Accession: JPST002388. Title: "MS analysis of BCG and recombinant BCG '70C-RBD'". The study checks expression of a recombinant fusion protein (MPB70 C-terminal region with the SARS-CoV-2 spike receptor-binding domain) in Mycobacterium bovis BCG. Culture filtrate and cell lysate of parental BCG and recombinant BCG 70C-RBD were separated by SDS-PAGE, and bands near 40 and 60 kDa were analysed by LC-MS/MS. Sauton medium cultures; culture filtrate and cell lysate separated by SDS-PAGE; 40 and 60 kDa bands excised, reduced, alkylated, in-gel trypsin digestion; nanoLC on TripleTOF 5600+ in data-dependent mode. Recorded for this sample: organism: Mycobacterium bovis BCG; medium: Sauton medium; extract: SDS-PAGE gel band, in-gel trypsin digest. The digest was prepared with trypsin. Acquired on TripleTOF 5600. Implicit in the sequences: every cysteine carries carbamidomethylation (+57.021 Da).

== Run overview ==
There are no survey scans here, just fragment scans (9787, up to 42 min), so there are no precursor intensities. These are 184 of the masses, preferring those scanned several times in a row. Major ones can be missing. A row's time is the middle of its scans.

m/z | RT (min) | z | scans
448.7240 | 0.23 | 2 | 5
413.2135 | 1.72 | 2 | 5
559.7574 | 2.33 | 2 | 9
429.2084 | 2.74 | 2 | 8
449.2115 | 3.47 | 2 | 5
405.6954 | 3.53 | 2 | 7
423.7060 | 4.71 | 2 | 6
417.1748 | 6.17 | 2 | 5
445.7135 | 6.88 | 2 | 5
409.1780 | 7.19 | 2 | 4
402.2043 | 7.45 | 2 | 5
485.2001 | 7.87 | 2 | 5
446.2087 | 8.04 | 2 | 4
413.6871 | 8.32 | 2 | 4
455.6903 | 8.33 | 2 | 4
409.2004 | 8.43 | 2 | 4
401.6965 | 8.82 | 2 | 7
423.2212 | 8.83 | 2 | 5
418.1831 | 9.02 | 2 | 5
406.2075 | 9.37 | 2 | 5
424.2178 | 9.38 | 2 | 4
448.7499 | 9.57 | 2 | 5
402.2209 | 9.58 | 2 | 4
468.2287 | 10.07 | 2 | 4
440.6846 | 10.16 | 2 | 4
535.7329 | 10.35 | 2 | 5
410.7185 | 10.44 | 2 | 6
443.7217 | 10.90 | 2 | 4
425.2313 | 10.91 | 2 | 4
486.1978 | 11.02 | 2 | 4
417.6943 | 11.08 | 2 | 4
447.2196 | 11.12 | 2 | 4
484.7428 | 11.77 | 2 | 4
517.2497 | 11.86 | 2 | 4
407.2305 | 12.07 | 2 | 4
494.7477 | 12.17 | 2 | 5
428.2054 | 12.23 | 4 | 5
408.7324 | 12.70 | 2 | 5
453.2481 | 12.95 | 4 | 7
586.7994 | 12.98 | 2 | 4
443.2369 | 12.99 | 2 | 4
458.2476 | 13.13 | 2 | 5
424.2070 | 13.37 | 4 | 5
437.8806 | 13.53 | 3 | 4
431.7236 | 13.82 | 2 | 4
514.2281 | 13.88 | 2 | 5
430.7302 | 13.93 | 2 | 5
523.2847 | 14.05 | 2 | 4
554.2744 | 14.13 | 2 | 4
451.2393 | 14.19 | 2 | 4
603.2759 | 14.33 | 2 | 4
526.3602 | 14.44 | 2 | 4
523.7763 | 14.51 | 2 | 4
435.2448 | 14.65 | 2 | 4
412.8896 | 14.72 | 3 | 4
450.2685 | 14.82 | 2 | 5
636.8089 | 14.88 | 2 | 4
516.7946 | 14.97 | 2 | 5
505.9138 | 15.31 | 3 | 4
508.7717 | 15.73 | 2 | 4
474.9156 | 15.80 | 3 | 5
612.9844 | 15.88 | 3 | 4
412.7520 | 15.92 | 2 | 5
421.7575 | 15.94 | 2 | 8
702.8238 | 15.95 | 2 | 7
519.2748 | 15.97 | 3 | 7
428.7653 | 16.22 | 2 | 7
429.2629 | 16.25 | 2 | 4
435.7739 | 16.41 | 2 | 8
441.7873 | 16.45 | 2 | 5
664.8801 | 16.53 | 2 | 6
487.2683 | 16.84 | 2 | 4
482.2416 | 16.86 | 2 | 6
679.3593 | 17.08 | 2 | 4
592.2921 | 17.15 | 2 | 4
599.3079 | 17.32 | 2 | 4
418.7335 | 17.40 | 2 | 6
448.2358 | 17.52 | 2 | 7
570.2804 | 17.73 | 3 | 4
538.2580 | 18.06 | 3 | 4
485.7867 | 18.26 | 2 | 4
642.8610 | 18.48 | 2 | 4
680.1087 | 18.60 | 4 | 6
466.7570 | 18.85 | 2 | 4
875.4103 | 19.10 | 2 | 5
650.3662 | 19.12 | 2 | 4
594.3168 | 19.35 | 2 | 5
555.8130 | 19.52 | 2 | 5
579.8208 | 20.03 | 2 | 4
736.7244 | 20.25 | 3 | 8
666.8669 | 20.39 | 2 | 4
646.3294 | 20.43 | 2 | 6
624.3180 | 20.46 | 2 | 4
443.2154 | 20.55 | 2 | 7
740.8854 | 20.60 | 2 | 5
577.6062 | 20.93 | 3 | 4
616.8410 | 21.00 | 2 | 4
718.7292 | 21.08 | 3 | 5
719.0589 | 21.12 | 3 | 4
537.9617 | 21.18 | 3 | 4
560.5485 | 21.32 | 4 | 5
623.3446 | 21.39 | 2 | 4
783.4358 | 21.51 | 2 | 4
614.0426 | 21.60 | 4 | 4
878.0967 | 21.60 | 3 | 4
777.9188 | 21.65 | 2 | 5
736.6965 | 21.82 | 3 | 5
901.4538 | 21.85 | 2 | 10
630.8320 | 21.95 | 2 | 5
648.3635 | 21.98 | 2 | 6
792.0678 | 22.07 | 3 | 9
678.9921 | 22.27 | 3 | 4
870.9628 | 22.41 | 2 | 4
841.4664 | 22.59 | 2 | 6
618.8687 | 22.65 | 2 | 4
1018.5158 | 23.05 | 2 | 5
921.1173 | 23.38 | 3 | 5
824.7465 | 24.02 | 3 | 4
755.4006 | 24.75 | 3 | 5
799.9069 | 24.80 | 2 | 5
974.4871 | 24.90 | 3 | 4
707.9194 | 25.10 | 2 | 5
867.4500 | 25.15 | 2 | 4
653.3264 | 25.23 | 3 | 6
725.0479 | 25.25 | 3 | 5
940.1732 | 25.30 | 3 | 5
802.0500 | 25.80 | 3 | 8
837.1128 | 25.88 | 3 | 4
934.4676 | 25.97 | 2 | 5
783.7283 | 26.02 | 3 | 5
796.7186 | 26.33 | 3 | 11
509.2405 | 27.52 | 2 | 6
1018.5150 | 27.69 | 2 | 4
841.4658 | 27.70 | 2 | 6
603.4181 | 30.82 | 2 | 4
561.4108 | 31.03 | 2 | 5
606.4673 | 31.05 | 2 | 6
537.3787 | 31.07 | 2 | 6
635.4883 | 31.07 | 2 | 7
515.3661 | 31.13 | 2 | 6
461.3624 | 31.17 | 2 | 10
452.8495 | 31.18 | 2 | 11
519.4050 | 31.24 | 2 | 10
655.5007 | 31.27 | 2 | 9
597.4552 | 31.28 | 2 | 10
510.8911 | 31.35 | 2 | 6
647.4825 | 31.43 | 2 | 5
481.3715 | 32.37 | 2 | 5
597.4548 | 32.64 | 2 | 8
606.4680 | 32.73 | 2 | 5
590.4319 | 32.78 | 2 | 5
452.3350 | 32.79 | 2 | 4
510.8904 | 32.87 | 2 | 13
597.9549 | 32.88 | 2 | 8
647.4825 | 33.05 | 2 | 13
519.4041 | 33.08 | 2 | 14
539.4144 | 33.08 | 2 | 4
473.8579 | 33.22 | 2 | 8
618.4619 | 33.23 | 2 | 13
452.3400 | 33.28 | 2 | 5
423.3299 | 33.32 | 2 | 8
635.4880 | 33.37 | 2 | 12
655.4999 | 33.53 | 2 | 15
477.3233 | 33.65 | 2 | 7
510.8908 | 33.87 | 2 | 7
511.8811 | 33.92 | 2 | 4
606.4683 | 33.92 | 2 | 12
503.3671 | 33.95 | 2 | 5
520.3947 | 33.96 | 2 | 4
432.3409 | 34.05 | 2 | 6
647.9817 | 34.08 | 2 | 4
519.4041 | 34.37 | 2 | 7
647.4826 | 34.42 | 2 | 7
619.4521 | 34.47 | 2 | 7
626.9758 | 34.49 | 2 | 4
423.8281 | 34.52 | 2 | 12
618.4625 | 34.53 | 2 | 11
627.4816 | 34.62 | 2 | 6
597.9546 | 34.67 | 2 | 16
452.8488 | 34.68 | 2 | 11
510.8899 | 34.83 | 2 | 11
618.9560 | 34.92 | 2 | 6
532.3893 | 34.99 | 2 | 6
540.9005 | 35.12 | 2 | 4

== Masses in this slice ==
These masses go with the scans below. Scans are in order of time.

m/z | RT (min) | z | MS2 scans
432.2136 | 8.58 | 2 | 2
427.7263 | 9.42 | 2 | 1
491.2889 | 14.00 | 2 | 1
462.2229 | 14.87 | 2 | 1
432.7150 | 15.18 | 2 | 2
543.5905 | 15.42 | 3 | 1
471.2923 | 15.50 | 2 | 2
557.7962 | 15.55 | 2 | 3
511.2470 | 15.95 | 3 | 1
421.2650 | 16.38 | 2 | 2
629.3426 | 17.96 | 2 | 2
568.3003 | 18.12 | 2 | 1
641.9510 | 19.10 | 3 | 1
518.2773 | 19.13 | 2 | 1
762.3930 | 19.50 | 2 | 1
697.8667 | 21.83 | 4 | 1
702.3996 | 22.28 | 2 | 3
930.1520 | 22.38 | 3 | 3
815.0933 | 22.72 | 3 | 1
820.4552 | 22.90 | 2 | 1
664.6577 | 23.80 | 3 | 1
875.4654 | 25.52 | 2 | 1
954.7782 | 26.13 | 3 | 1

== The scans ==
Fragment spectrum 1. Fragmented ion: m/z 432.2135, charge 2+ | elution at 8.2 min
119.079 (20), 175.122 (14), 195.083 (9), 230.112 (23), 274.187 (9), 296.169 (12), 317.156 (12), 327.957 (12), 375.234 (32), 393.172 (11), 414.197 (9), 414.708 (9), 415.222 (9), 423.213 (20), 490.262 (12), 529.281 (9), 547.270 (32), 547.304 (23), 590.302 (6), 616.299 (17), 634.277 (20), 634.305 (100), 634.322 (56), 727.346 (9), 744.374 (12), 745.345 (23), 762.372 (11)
Ion assignments:
y1 +R 175.122
y2 +V 274.187
y3 +T 375.234
y4 +D 490.262
y5 +G 547.270
y6 +S 634.322
y7 +Q 762.372
b2 +TQ 230.112
b3 +S 317.156
y5-H2O 529.281
y6-H2O 616.299
y7-H2O 744.374
y7-NH3 745.345
prec-H2O 2+ 423.213
Peptide: TQSGDTVR
Match confidence: firm, 99%

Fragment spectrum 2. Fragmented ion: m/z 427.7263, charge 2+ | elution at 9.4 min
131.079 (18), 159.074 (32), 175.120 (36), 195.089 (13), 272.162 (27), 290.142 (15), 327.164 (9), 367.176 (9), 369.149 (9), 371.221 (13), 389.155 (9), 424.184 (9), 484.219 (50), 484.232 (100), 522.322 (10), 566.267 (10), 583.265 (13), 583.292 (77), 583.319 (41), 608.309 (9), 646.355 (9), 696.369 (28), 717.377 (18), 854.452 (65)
Ion assignments:
y1 +R 175.120
y2 +D 290.142
y4 +GH 484.232
y5 +V 583.292
y6 +I 696.369
b2 +SA 159.074
b3 +I 272.162
b4 +V 371.221
y5-NH3 566.267
a2 131.079
prec 854.452
internal-GH 195.089
Peptide: SAIVGHDR
Match confidence: firm, 99%

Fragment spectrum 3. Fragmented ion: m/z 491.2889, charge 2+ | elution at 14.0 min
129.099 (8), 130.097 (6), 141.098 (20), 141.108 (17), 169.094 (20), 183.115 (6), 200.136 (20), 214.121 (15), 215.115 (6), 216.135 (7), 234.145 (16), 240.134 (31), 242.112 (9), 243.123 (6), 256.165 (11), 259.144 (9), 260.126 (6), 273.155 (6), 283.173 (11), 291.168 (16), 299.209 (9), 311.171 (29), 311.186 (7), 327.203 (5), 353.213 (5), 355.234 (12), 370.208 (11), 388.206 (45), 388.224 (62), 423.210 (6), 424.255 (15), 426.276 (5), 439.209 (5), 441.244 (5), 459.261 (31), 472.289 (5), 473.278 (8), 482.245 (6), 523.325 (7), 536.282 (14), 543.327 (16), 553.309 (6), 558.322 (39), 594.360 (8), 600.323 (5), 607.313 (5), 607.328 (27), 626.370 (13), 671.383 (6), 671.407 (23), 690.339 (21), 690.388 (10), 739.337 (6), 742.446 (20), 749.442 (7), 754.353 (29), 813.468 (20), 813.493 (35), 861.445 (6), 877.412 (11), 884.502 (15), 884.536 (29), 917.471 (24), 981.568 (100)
Ion assignments:
y2 +SK 234.145
y3 +G 291.168
y4 +P 388.224
y5 +A 459.261
y6 +V 558.322
y7 +L 671.407
y8 +A 742.446
y9 +A 813.493
y10 +A 884.536
b2 +PA 169.094
b3 +A 240.134
b4 +A 311.171
b5 +L 424.255
b6 +V 523.325
b7 +A 594.360
y1-H2O 129.099
y2-H2O 216.135
y3-H2O 273.155
y4-H2O 370.208
y5-H2O 441.244
y7-H2O 2+ 327.203
a4 283.173
prec 981.568
internal-AAA 214.121
internal-PGS 242.112
internal-AAL 256.165
internal-AALV 355.234
Peptide: PAAALVAPGSK
Match confidence: firm, 99%

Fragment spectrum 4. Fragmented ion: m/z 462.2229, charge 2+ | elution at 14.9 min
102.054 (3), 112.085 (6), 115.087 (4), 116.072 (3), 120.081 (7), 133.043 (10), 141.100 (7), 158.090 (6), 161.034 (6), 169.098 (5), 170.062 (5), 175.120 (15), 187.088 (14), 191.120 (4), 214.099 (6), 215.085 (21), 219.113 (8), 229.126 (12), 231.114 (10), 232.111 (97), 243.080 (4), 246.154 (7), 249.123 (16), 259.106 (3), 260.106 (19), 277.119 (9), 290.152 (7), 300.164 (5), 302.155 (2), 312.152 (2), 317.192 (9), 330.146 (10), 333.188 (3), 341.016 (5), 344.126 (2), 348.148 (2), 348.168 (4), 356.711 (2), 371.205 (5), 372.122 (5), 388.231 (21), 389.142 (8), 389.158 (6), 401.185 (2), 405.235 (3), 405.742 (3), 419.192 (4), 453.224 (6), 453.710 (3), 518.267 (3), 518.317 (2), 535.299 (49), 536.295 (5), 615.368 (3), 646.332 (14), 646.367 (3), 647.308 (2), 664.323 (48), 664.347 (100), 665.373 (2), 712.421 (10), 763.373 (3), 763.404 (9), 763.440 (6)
Ion assignments:
y1 +R 175.120
y2 +A 246.154
y3 +A 317.192
y4 +A 388.231
y5 +F 535.299
y6 +E 664.347
y7 +V 763.404
b2 +CV 260.106
b3 +E 389.142
y1-NH3 158.090
y2-NH3 229.126
y3-NH3 300.164
y4-NH3 371.205
y5-NH3 518.267
y6-H2O 646.332
y6-NH3 647.308
a1 133.043
a2 232.111
prec-H2O 2+ 453.224
prec-NH3 2+ 453.710
internal-FA-CO 191.120
internal-FA 219.113
internal-EF-CO 249.123
internal-EF-H2O 259.106
internal-EF 277.119
internal-FAA 290.152
internal-EFAA 419.192
immonium E 102.054
immonium R-NH3 112.085
immonium F 120.081
y5 13C 536.295
Peptide: CVEFAAAR
Match confidence: firm, 99%

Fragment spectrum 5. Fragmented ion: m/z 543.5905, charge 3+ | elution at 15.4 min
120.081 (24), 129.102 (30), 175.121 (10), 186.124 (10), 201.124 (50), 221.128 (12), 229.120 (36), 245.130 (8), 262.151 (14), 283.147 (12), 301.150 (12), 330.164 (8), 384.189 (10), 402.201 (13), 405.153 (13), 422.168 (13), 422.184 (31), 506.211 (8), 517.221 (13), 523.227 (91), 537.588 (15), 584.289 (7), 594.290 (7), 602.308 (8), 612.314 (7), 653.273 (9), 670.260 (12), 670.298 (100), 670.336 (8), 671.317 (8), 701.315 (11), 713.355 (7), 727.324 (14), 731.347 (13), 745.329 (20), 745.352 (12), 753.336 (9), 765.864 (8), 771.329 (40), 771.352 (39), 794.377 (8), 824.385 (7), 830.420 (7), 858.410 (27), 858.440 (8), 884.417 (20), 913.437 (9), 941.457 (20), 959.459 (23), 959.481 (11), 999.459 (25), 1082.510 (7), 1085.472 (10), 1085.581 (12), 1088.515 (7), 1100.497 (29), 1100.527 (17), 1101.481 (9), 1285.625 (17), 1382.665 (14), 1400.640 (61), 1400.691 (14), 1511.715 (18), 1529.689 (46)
Ion assignments:
y1 +R 175.121
y2 +S 262.151
y3 +C 422.184
y4 +T 523.227
y5 +F 670.298
y6 +T 771.352
y7 +I 884.417
y8 +D 999.459
y9 +T 1100.497
y11 +GK 1285.625
y12 +D 1400.640
y13 +E 1529.689
b2 +VE 229.120
b7 745.329
b8 +I 858.410
b9 +T 959.459
y2-NH3 245.130
y3-NH3 405.153
y4-NH3 506.211
y5-NH3 653.273
y6-H2O 753.336
y9-H2O 1082.510
y12-H2O 1382.665
y13-H2O 1511.715
b6-H2O 612.314
b7-H2O 727.324
b9-H2O 941.457
b10-H2O 1088.515
a2 201.124
a8 830.420
prec-H2O 3+ 537.588
internal-GK 186.124
internal-DGK 301.150
internal-TDI 330.164
internal-DGKT 402.201
immonium F 120.081
Peptide: VEDGKTDITFTCSR
Match confidence: firm, 99%

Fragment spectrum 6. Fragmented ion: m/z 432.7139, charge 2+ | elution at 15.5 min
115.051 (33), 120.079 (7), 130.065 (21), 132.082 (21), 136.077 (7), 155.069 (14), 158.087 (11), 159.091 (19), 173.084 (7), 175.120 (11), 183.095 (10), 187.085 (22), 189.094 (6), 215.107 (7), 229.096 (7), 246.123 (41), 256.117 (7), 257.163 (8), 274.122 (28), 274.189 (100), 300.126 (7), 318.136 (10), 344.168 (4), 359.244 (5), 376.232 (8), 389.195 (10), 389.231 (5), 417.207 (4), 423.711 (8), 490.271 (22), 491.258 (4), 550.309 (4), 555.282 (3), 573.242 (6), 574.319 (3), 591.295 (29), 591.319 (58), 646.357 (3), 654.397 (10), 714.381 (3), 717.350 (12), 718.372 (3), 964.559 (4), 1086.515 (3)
Ion assignments:
y1 +R 175.120
y2 +V 274.189
y3 +D 389.231
y4 +T 490.271
y5 +T 591.319
y6 2+ +W 389.195
b2 +SW 274.122
y2-NH3 257.163
b2-H2O 256.117
b5-H2O 573.242
a2 246.123
prec-H2O 2+ 423.711
internal-DV 215.107
internal-TTD-H2O 300.126
internal-TTD 318.136
internal-TTDV 417.207
immonium W 159.091
Peptide: SWTTDVR
Match confidence: firm, 99%

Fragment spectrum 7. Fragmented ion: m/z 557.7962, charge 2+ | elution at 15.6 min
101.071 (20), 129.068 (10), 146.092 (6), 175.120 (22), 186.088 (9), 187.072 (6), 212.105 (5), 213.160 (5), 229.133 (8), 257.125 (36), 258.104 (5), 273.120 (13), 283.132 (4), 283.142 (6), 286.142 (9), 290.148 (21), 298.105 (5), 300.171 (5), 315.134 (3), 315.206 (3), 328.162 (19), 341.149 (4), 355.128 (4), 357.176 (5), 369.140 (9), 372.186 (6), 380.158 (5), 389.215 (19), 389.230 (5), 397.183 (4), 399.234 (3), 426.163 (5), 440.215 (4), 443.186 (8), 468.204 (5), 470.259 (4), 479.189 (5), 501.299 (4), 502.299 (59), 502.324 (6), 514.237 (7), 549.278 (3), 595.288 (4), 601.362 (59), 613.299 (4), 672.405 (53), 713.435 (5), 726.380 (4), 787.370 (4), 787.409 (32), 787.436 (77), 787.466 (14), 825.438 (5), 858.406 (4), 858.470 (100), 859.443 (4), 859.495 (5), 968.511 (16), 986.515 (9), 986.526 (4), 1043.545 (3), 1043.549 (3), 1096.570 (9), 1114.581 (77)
Ion assignments:
y1 +R 175.120
y2 +D 290.148
y3 +V 389.215
y4 +L 502.299
y5 +V 601.362
y6 +A 672.405
y7 +D 787.436
y8 +A 858.470
y9 +Q 986.526
y10 +G 1043.549
b2 +AG 129.068
b3 +Q 257.125
b4 +A 328.162
b5 +D 443.186
b6 +A 514.237
b7 +V 613.299
b8 +L 726.380
b9 +V 825.438
y2-NH3 273.120
y3-NH3 372.186
y9-H2O 968.511
b5-NH3 426.163
b7-H2O 595.288
a2 101.071
a3 229.133
a4 300.171
prec-NH3 2+ 549.278
prec 1114.581
internal-GQ 186.088
internal-AD 187.072
internal-VL 213.160
internal-ADA 258.104
internal-DAV 286.142
internal-QAD 315.134
internal-ADAV 357.176
Peptide: AGQADAVLVDR
Match confidence: firm, 99%

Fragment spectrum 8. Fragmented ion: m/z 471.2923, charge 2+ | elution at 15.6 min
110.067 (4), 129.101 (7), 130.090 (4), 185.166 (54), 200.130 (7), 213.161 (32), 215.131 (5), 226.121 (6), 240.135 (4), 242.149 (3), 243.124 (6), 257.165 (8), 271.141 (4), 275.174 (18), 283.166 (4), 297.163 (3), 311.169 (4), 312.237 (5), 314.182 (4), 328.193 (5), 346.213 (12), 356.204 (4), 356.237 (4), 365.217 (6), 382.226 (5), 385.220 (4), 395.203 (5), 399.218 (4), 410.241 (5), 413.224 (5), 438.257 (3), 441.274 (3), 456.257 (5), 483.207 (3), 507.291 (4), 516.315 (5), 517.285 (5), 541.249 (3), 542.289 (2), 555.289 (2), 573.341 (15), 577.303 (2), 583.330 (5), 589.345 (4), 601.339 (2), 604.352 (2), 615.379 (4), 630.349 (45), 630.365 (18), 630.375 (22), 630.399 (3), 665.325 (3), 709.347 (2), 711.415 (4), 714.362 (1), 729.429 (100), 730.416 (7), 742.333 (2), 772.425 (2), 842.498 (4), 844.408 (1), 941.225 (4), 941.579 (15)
Ion assignments:
y3 +GAK 275.174
y4 +A 346.213
y6 +GL 516.315
y7 +G 573.341
y8 +G 630.365
y9 +V 729.429
y9 2+ 365.217
y10 +I 842.498
b2 +VI 213.161
b3 +V 312.237
y1-H2O 129.101
y1-NH3 130.090
y3-H2O 257.165
a2 185.166
prec 941.579
internal-GLA 242.149
internal-VGGG 271.141
Peptide: VIVGGGLAGAK
Match confidence: firm, 99%

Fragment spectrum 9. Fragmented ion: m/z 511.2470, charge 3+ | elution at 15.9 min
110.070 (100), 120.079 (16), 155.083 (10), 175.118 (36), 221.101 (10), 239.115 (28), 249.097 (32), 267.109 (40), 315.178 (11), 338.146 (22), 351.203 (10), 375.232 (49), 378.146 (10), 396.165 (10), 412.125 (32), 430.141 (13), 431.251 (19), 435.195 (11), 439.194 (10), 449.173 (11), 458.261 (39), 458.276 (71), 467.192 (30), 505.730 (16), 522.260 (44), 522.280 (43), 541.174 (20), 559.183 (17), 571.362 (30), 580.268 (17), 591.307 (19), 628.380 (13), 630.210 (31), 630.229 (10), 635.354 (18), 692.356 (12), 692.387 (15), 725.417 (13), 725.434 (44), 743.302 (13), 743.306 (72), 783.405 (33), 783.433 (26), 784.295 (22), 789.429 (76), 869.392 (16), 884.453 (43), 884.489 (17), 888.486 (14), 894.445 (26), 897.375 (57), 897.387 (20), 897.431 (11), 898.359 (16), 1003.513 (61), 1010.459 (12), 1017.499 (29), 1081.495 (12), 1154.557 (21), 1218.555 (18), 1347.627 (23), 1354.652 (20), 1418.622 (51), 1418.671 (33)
Ion assignments:
y1 +R 175.118
y3 +SL 375.232
y4 +M[Oxidation] 522.280
y5 +L 635.354
y6 +G 692.387
y7 +P 789.429
y9 +EM[Dioxidation] 1081.495
y10 +H 1218.555
y11 +E 1347.627
y12 +A 1418.622
b5 580.268
b6 +M[Dioxidation] 743.302
b8 +PG 897.375
b9 +L 1010.459
b9 2+ 505.730
y4-CH4SO 458.276
y5-CH4SO 571.362
y6-CH4SO 628.380
y7-CH4SO 725.434
y9-CH4SO 1017.499
y10-CH4SO 1154.557
y12-CH4SO 1354.652
a8 869.392
internal-AEH 338.146
internal-HEM[Dioxidation]-H2O 412.125
internal-HEM[Dioxidation] 430.141
internal-AEHE 467.192
internal-EHEM[Dioxidation] 559.183
immonium H 110.070
Peptide: IAEHEM[Dioxidation]PGLM[Oxidation]SLR
Match confidence: good, 90%

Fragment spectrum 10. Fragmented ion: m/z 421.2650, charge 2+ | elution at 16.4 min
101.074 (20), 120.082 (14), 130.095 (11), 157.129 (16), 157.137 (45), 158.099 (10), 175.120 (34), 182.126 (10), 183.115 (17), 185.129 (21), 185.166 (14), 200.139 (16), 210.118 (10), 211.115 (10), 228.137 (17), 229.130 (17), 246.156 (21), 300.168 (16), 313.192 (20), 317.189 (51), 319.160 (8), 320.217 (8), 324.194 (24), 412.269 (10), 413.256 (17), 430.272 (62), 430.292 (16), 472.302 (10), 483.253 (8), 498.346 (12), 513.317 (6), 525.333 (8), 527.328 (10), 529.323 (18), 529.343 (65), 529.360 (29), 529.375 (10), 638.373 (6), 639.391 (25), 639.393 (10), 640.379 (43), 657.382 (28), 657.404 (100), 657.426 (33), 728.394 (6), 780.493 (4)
Ion assignments:
y1 +R 175.120
y2 +A 246.156
y3 +A 317.189
y4 +L 430.272
y5 +V 529.343
y6 +Q 657.404
b2 +AL 185.129
b3 +Q 313.192
b4 +V 412.269
b5 +L 525.333
y2-NH3 229.130
y3-NH3 300.168
y4-NH3 413.256
y6-NH3 640.379
a2 157.137
internal-QV-CO 200.139
internal-QV 228.137
immonium Q 101.074
Peptide: ALQVLAAR
Match confidence: firm, 99%

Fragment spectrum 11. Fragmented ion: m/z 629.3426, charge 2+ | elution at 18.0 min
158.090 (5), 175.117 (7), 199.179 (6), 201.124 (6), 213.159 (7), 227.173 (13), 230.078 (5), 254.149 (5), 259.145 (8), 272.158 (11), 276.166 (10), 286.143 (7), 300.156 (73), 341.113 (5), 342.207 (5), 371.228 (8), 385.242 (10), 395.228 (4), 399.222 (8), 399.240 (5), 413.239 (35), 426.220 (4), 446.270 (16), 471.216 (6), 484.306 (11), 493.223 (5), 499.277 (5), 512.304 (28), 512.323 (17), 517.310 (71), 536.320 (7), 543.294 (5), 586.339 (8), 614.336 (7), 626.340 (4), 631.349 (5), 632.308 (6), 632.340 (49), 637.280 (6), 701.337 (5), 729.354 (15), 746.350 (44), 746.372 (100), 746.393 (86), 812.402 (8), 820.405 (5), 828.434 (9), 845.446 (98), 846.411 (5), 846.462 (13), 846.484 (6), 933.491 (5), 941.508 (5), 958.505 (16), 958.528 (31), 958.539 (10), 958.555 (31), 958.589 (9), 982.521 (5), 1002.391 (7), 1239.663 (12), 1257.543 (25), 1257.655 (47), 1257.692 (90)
Ion assignments:
y1 +R 175.117
y2 +T 276.166
y4 +GI 446.270
y5 +A 517.310
y6 +N[Deamidated] 632.340
y7 +N 746.372
y8 +V 845.446
y9 +L 958.528
y10 2+ +I 536.320
b3 +ADI 300.156
b4 +L 413.239
b5 +V 512.304
b6 +N 626.340
b8 +N[Deamidated]A 812.402
b10 +GI 982.521
y1-NH3 158.090
y2-NH3 259.145
y6-H2O 614.336
y7-NH3 729.354
y8-NH3 828.434
y9-NH3 941.508
b4-H2O 395.228
a3 272.158
a4 385.242
a5 484.306
prec 1257.692
internal-IL-CO 199.179
internal-LV 213.159
internal-IL 227.173
internal-NN[Deamidated] 230.078
internal-DIL 342.207
y8 13C 846.462
Peptide: ADILVNN[Deamidated]AGITR
Match confidence: good, 90%
Other candidates: ADILVN[Deamidated]NAGITR (speculative, 10%)
The site of the modification is ambiguous.

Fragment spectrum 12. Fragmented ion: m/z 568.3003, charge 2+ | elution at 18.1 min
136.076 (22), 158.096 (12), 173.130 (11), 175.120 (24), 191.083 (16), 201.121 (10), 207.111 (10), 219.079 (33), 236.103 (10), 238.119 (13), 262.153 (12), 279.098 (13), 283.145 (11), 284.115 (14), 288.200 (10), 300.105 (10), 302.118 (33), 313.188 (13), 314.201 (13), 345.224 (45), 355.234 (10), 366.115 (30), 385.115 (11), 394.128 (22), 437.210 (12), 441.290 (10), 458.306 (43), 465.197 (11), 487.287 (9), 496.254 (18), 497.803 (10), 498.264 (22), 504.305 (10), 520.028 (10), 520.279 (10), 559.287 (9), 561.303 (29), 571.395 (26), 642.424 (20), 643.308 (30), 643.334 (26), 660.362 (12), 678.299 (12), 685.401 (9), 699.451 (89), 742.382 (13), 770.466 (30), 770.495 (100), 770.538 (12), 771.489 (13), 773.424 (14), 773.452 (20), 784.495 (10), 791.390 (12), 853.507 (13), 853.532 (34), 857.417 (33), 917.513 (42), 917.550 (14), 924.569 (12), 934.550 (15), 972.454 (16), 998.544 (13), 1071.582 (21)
Ion assignments:
y1 +R 175.120
y2 +L 288.200
y3 +G 345.224
y4 +I 458.306
y5 +I 571.395
y6 +A 642.424
y7 +G 699.451
y8 +A 770.495
y9 +M[Oxidation] 917.513
b2 +M[Oxidation]A 219.079
b3 +M[Oxidation] 366.115
b7 678.299
b8 +I 791.390
y1-NH3 158.096
y4-NH3 441.290
y9-CH4SO 853.532
y10-CH4SO 924.569
b3-CH4SO 302.118
a2 191.083
prec-H2O 2+ 559.287
internal-AGAI 313.188
internal-GAII 355.234
y8 13C 771.489
Peptide: M[Oxidation]AM[Oxidation]AGAIIGLR
Match confidence: firm, 99%

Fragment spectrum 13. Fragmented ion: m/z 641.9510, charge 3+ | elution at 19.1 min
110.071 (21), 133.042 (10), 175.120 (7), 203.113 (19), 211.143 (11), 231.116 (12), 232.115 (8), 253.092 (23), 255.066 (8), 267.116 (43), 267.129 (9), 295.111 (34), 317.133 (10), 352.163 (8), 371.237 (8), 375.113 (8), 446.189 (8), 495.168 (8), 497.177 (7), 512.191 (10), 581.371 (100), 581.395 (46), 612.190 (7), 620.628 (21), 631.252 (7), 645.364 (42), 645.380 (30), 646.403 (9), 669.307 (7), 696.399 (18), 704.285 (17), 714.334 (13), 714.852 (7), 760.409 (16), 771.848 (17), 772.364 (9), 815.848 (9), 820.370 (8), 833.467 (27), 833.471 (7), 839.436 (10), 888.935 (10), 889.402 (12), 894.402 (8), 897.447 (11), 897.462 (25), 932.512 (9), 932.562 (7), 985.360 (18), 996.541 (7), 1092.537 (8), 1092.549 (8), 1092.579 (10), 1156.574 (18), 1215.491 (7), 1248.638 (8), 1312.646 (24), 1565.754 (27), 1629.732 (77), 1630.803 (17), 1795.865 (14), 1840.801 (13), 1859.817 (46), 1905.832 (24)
Ion assignments:
y1 +R 175.120
y5 645.380
y6 +D 760.409
y7 +H 897.462
y8 +V 996.541
y9 +C 1156.574
y11 +GV 1312.646
y12 2+ +D 714.334
y13 2+ +D 771.848
y14 +S 1629.732
y15 2+ +F 888.935
b2 +M[Oxidation]F 295.111
b4 +SD 497.177
b5 +D 612.190
y3-CH4SO 371.237
y5-CH4SO 581.371
y6-CH4SO 696.399
y7-CH4SO 833.467
y9-CH4SO 1092.579
y14-CH4SO 1565.754
b2-CH4SO 231.116
b7-CH4SO 704.285
b11-CH4SO 1215.491
b11-H2O 2+ 631.252
a2 267.116
prec-CH4SO 3+ 620.628
internal-GVC 317.133
internal-VHD 352.163
internal-SDDG 375.113
internal-CVHD 512.191
immonium H 110.071
immonium C(cam) 133.042
Peptide: M[Oxidation]FSDDGVCVHDPLIM[Oxidation]R
Match confidence: firm, 99%

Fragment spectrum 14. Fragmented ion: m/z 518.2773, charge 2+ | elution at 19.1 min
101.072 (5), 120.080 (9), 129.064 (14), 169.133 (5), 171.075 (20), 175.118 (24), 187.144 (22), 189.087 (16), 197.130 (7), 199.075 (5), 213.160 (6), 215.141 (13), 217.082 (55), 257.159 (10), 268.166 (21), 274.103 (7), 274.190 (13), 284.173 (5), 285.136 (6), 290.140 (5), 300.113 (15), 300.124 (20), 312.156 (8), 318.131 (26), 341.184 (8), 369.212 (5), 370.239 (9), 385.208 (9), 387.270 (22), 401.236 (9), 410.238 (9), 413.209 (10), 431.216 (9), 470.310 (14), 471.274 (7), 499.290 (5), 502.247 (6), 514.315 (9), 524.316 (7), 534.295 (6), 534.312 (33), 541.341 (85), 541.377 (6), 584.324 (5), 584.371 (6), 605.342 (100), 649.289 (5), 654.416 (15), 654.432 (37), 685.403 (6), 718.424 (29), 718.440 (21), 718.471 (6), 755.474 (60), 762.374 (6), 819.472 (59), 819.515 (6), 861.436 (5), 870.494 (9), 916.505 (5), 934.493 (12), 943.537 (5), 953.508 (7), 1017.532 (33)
Ion assignments:
y1 +R 175.118
y2 +V 274.190
y3 +L 387.270
y4 +M[Oxidation] 534.312
y5 +A 605.342
y6 +L 718.424
y7 +T 819.472
y7 2+ 410.238
y8 +D 934.493
b2 +TD 217.082
b3 +T 318.131
b4 +L 431.216
b5 +A 502.247
b6 +M[Oxidation] 649.289
b7 +L 762.374
b8 +V 861.436
y2-NH3 257.159
y3-NH3 370.239
y4-CH4SO 470.310
y5-CH4SO 541.341
y6-CH4SO 654.432
y7-CH4SO 755.474
y7-H2O 2+ 401.236
y8-CH4SO 870.494
y8-H2O 916.505
b2-H2O 199.075
b3-H2O 300.124
b4-H2O 413.209
a2 189.087
a3 290.140
internal-TL-CO 187.144
internal-TL-H2O 197.130
internal-LV 213.160
internal-TL 215.141
Peptide: TDTLAM[Oxidation]LVR
Match confidence: firm, 99%

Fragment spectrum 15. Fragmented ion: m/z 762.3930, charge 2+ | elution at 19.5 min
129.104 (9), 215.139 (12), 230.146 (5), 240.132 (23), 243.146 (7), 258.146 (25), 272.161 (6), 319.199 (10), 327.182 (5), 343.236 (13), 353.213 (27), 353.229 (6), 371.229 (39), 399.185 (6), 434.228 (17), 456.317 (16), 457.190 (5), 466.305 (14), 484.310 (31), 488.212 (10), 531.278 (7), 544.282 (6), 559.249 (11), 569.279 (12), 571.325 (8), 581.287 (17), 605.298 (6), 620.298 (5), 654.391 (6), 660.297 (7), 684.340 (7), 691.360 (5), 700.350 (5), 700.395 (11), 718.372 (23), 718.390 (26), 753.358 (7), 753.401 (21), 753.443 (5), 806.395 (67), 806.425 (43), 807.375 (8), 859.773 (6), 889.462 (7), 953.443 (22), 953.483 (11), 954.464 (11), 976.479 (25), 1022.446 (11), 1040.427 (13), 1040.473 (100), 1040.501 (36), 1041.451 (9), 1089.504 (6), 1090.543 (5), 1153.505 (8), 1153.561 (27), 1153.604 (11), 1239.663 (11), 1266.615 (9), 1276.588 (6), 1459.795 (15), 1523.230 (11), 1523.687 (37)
Ion assignments:
y3 +ATK 319.199
y4 +D 434.228
y5 +F 581.287
y7 +PQ 806.395
y8 +M[Oxidation] 953.443
y9 +S 1040.473
y10 +I 1153.561
y11 +L 1266.615
y12 2+ +T 684.340
b3 +GVT 258.146
b4 +L 371.229
b5 +I 484.310
b6 +S 571.325
b7 +M[Oxidation] 718.372
b10 +PQF 1090.543
b12 +DA 1276.588
y6-H2O 691.360
y9-H2O 1022.446
b3-H2O 240.132
b4-H2O 353.213
b5-H2O 466.305
b7-H2O 700.350
a2 129.104
a3 230.146
a4 343.236
a5 456.317
prec-H2O 2+ 753.401
internal-TL 215.139
internal-PQFD 488.212
internal-PQFDA 559.249
internal-PQFDAT 660.297
Peptide: GVTLISM[Oxidation]PQFDATK
Match confidence: firm, 99%

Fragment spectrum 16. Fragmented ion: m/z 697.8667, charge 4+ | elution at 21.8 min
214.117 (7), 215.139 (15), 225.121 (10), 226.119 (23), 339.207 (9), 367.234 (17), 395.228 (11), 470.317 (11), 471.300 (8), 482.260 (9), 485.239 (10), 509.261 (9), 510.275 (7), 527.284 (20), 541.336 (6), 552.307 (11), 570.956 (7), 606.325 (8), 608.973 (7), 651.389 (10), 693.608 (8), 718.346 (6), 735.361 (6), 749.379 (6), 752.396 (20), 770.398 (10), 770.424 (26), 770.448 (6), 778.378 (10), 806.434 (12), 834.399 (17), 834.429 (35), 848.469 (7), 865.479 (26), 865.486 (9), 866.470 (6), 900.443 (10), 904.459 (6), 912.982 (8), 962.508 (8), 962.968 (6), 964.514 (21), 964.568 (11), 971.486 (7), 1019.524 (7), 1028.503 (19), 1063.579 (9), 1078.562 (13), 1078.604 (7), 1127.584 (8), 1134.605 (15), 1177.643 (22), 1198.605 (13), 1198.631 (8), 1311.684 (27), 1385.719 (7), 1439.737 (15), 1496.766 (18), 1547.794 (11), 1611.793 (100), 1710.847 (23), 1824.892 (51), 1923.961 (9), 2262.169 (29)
Ion assignments:
y8 834.399
y9 +H 971.486
y10 +G 1028.503
y11 +V 1127.584
y12 +A 1198.605
y13 +I 1311.684
y15 +GA 1439.737
y16 +G 1496.766
y17 +N[Deamidated] 1611.793
y18 +V 1710.847
y18 3+ 570.956
y19 +N 1824.892
y19 2+ 912.982
y19 3+ 608.973
y20 +V 1923.961
y20 2+ 962.508
y23 +PQI 2262.169
b5 527.284
b7 +PQ 752.396
b8 +I 865.479
b9 +V 964.568
b10 +N 1078.604
b11 +V 1177.643
y8-CH4SO 770.424
y11-CH4SO 1063.579
y12-CH4SO 1134.605
y17-CH4SO 1547.794
y19-NH3 2+ 904.459
b2-H2O 225.121
b4-H2O 395.228
b5-H2O 509.261
b5-NH3 510.275
b6-H2O 606.325
b7-NH3 735.361
b8-NH3 848.469
a2 215.139
prec-NH3 4+ 693.608
internal-VN 214.117
internal-PQ 226.119
internal-PQI 339.207
internal-PQIVN 552.307
internal-PQIVNV 651.389
b8 13C 866.470
Peptide: ELGLNPQIVNVN[Deamidated]GGAIAVGHPLGM[Oxidation]SGTR
Match confidence: fair, 65%

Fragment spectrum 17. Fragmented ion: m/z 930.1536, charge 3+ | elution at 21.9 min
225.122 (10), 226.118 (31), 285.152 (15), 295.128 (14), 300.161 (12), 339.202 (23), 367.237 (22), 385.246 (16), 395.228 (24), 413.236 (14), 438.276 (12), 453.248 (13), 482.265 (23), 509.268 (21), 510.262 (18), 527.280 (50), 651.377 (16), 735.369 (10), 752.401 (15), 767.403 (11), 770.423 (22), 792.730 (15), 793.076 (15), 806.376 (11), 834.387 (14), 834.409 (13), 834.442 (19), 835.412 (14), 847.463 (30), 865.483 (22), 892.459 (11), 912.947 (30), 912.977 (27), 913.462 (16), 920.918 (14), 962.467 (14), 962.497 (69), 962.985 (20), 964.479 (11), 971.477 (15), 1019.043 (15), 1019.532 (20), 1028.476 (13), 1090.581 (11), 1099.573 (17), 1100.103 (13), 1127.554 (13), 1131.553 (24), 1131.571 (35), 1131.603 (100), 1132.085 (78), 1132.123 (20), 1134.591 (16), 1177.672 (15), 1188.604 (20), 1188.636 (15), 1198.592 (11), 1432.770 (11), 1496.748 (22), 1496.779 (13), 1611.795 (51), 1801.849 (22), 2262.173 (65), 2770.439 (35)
Ion assignments:
y8 834.409
y9 +H 971.477
y10 +G 1028.476
y11 +V 1127.554
y12 +A 1198.592
y16 1496.779
y17 +N[Deamidated] 1611.795
y17 2+ 806.376
y19 2+ +NV 912.947
y20 2+ +V 962.497
y21 2+ +I 1019.043
y23 +PQ 2262.173
y23 2+ 1131.571
y24 2+ +N 1188.604
b3 +ELG 300.161
b4 +L 413.236
b5 +N 527.280
b7 +PQ 752.401
b8 +I 865.483
b11 +VNV 1177.672
y8-CH4SO 770.423
y12-CH4SO 1134.591
y16-CH4SO 1432.770
y23-CH4SO 2+ 1099.573
b2-H2O 225.122
b4-H2O 395.228
b5-H2O 509.268
b5-NH3 510.262
b7-NH3 735.369
b8-H2O 847.463
a4 385.246
internal-PQ 226.118
internal-GLN 285.152
internal-PQI 339.202
internal-PQIV 438.276
internal-LNPQ 453.248
internal-PQIVNV 651.377
y8 13C 835.412
y19 2+ 13C 913.462
y20 2+ 13C 962.985
y21 2+ 13C 1019.532
y23 2+ 13C 1132.085
Peptide: ELGLNPQIVNVN[Deamidated]GGAIAVGHPLGM[Oxidation]SGTR
Match confidence: good, 90%

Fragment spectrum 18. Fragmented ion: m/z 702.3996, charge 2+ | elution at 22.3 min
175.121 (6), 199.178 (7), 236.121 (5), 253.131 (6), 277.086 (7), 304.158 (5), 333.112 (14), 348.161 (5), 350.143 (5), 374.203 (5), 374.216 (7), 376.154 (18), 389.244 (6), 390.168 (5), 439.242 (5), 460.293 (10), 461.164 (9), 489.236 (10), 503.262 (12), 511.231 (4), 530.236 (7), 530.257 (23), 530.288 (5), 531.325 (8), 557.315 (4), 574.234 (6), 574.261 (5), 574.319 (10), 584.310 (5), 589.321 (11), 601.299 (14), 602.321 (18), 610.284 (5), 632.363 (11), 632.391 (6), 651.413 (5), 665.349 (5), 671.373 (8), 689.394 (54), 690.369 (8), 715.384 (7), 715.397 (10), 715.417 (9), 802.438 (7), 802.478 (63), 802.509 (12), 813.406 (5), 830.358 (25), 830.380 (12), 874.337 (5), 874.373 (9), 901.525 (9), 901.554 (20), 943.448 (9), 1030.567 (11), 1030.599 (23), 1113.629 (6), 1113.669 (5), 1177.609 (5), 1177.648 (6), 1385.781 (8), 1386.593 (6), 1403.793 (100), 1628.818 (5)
Ion assignments:
y1 +R 175.121
y3 +TL 389.244
y4 +A 460.293
y5 +A 531.325
y6 +T 632.363
y7 +G 689.394
y8 +L 802.478
y9 +V 901.554
y10 +E 1030.599
y11 +M[Oxidation] 1177.609
y11 2+ 589.321
b3 +LLM[Oxidation] 374.216
b4 +E 503.262
b5 +V 602.321
b6 +L 715.397
y7-H2O 671.373
y11-CH4SO 1113.629
y11-CH4SO 2+ 557.315
b5-H2O 584.310
b6-CH4SO 651.413
a2 199.178
a5 574.319
prec 1403.793
internal-M[Oxidation]EV 376.154
internal-LM[Oxidation]E 390.168
internal-LM[Oxidation]EV 489.236
Peptide: LLM[Oxidation]EVLGTAATLR
Match confidence: firm, 99%

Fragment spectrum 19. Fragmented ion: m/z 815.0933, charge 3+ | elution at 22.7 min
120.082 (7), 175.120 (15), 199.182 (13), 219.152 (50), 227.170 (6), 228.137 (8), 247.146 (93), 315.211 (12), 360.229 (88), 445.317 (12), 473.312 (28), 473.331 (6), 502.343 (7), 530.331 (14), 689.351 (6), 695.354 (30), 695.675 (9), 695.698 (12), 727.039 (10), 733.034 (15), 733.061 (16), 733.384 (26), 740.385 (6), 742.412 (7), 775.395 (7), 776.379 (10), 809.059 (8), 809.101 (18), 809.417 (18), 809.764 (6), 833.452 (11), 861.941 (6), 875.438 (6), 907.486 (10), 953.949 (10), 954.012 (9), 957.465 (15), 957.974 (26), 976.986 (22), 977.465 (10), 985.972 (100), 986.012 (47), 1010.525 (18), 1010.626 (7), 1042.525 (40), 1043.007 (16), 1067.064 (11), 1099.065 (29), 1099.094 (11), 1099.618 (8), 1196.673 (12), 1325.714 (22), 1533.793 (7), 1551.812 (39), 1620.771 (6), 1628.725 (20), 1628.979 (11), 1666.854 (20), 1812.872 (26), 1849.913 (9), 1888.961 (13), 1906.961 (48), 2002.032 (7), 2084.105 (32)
Ion assignments:
y1 +R 175.120
y8 1010.626
y10 +GE 1196.673
y11 +E 1325.714
y13 +PE 1551.812
y13 2+ 776.379
y14 2+ +N 833.452
y15 +M[Oxidation] 1812.872
y16 2+ +T 957.465
y17 2+ +G 985.972
y18 +I 2084.105
y18 2+ 1042.525
y18 3+ 695.354
y19 2+ +L 1099.065
b2 +FV 247.146
b3 +L 360.229
b4 +I 473.312
b5 +G 530.331
y13-H2O 1533.793
y17-CH4SO 1906.961
y17-H2O 2+ 976.986
y17-NH3 2+ 977.465
y18-CH4SO 2+ 1010.525
y19-CH4SO 2+ 1067.064
b8-NH3 875.438
a2 219.152
a4 445.317
a5 502.343
prec-H2O 3+ 809.101
prec-NH3 3+ 809.417
immonium F 120.082
y18 3+ 13C 695.698
prec-NH3 3+ 13C 809.764
y16 2+ 13C 957.974
Peptide: FVLIGTM[Oxidation]NPEEGELRPQLLDR
Match confidence: firm, 99%

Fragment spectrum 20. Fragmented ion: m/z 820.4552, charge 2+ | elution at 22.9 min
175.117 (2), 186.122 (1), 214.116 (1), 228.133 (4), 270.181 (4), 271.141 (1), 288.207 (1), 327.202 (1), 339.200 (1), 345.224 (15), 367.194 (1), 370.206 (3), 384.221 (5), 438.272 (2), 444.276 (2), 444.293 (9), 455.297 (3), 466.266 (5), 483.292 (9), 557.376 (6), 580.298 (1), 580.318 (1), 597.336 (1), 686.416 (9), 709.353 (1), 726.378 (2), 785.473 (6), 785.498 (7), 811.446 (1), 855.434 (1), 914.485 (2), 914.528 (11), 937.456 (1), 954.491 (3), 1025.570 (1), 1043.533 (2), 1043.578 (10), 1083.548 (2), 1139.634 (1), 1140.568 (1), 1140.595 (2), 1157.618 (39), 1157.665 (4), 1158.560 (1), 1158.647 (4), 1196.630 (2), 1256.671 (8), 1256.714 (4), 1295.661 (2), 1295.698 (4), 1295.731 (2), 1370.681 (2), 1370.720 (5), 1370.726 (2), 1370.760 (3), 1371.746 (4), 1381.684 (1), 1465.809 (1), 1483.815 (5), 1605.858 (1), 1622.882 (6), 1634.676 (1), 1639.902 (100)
Ion assignments:
y1 +R 175.117
y2 +I 288.207
y3 +G 345.224
y4 +V 444.293
y5 +I 557.376
y6 +E 686.416
y7 +V 785.498
y8 +E 914.528
y9 +E 1043.578
y10 +N 1157.618
y11 +V 1256.671
y12 +N 1370.726
y13 +I 1483.815
b3 +GVI 270.181
b4 +N 384.221
b5 +V 483.292
b6 +N 597.336
b7 +E 726.378
b8 +E 855.434
b9 +V 954.491
b10 +E 1083.548
b11 +I 1196.630
b12 +V 1295.698
b14 +GI 1465.809
y9-H2O 1025.570
y10-H2O 1139.634
y10-NH3 1140.595
b4-NH3 367.194
b5-NH3 466.266
b6-NH3 580.318
b7-NH3 709.353
b9-NH3 937.456
a5 455.297
prec-H2O 2+ 811.446
prec 1639.902
internal-NV-CO 186.122
internal-NV 214.116
internal-IN 228.133
internal-VIN 327.202
Peptide: GVINVNEEVEIVGIR
Match confidence: firm, 99%

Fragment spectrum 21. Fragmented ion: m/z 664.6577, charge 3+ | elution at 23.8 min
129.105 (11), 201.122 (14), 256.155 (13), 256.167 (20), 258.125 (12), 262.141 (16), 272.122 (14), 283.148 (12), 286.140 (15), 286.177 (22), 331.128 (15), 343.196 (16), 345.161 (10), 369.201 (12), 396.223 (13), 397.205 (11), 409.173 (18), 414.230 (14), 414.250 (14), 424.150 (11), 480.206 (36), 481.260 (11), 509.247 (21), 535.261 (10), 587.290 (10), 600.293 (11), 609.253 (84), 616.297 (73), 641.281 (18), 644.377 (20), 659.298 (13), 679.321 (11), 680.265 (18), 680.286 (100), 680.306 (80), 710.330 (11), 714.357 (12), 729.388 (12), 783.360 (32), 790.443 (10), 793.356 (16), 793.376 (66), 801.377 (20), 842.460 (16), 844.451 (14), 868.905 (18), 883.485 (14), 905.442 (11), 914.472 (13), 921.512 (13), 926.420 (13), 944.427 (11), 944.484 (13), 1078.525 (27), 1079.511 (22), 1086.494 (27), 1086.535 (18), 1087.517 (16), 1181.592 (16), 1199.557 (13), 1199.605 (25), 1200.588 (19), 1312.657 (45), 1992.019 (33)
Ion assignments:
y2 +DK 262.141
y3 +M[Oxidation] 409.173
y4 +A 480.206
y5 +E 609.253
y6 +A 680.286
y7 +I 793.376
y7 2+ 397.205
y10 +GDL 1078.525
y17 2+ 868.905
b3 +AAI 256.167
b4 +S 343.196
b5 +A 414.230
b8 +GDQ 714.357
b9 +S 801.377
b10 +I 914.472
b12 +GD 1086.494
b13 +L 1199.605
b14 +I 1312.657
y1-H2O 129.105
y6-CH4SO 616.297
y7-CH4SO 729.388
y8-CH4SO 842.460
y11-H2O 2+ 587.290
b5-H2O 396.223
b9-H2O 783.360
b13-H2O 1181.592
internal-IS 201.122
internal-AEA 272.122
internal-IGD 286.140
internal-DQS 331.128
y10 13C 1079.511
Peptide: AAISAGDQSIGDLIAEAM[Oxidation]DK
Match confidence: firm, 99%

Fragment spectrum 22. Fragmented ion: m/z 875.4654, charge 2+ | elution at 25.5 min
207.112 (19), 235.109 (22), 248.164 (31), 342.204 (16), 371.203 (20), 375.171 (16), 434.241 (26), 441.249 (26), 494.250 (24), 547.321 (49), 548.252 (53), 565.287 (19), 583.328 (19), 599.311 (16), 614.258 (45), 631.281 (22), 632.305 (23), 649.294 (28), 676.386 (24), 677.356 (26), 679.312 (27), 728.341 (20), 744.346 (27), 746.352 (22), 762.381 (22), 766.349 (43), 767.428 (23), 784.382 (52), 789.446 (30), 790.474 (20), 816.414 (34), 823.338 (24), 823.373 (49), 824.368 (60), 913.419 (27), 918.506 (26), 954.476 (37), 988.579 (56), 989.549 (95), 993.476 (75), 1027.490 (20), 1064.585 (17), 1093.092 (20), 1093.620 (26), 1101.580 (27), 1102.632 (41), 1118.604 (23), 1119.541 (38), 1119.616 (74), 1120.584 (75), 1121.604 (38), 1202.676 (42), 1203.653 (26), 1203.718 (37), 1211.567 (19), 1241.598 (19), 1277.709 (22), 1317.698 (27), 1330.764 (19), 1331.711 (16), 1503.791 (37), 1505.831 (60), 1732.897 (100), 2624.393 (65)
Ion assignments:
y2 +TK 248.164
y3 +W 434.241
y4 +L 547.321
y5 +E 676.386
y6 +I 789.446
y8 +AQ 988.579
y10 +TI 1202.676
y11 +Q 1330.764
b2 +SF 235.109
b5 +ANQ 548.252
b6 +T 649.294
b7 +I 762.381
b6-H2O 631.281
b7-H2O 744.346
b8-NH3 816.414
a2 207.112
Peptide: SFANQTIAQIELWTK
Match confidence: firm, 99%

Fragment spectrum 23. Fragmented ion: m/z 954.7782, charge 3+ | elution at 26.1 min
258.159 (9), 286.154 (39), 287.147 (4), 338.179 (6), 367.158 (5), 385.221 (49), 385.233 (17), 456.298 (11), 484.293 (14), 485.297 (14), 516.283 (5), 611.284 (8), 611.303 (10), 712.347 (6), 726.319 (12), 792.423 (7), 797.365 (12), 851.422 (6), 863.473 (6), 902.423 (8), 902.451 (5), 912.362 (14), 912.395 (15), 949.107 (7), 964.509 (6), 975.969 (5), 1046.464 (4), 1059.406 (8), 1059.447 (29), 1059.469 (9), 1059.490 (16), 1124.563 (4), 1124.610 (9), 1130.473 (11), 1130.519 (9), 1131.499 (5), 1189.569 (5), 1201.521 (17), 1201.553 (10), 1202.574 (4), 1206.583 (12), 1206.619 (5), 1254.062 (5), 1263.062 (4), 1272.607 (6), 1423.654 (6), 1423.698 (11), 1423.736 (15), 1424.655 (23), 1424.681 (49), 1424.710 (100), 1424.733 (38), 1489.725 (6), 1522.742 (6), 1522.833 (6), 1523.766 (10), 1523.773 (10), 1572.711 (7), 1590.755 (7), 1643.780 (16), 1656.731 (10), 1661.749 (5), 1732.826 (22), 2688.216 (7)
Ion assignments:
y2 +YR 338.179
y4 +SW 611.303
y5 +D 726.319
y6 +A 797.365
y7 +D 912.395
y8 +F 1059.447
y9 +A 1130.473
y10 +A 1201.521
y11 +A 1272.607
y15 1656.731
b5 516.283
b8 +DGY 851.422
b9 +L 964.509
b11 +NQ 1206.583
b14 +PDA 1489.725
b15 +T 1590.755
b16 +A 1661.749
b17 +A 1732.826
b25 2688.216
b11-NH3 1189.569
b15-H2O 1572.711
b16-H2O 1643.780
prec-NH3 3+ 949.107
Peptide: GPTLFDGYLNQPDATAAAFDADSWYR
Match confidence: good, 90%
Probable second peptide in the scan: VWVVPSDFNAALQGFTR, charge 2, m/z 954.00; its peaks: b2 286.154, b3 385.221, b4 484.293, y8 863.473, y13 1423.698

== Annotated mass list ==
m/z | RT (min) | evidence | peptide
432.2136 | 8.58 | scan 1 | TQSGDTVR
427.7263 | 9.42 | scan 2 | SAIVGHDR
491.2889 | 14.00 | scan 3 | PAAALVAPGSK
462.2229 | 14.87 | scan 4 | CVEFAAAR
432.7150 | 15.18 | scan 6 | SWTTDVR
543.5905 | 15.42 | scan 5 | VEDGKTDITFTCSR
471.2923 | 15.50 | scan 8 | VIVGGGLAGAK
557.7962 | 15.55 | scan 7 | AGQADAVLVDR
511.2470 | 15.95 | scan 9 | IAEHEM[Dioxidation]PGLM[Oxidation]SLR
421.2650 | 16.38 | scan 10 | ALQVLAAR
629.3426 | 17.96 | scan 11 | ADILVNN[Deamidated]AGITR (site uncertain)
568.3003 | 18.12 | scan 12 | M[Oxidation]AM[Oxidation]AGAIIGLR
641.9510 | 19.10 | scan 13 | M[Oxidation]FSDDGVCVHDPLIM[Oxidation]R
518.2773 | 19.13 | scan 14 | TDTLAM[Oxidation]LVR
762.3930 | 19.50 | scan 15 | GVTLISM[Oxidation]PQFDATK
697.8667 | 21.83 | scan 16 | ELGLNPQIVNVN[Deamidated]GGAIAVGHPLGM[Oxidation]SGTR (uncertain)
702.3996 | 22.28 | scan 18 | LLM[Oxidation]EVLGTAATLR
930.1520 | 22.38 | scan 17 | ELGLNPQIVNVN[Deamidated]GGAIAVGHPLGM[Oxidation]SGTR
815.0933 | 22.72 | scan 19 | FVLIGTM[Oxidation]NPEEGELRPQLLDR
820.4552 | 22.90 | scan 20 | GVINVNEEVEIVGIR
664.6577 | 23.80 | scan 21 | AAISAGDQSIGDLIAEAM[Oxidation]DK
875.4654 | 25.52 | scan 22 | SFANQTIAQIELWTK
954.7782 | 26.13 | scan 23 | GPTLFDGYLNQPDATAAAFDADSWYR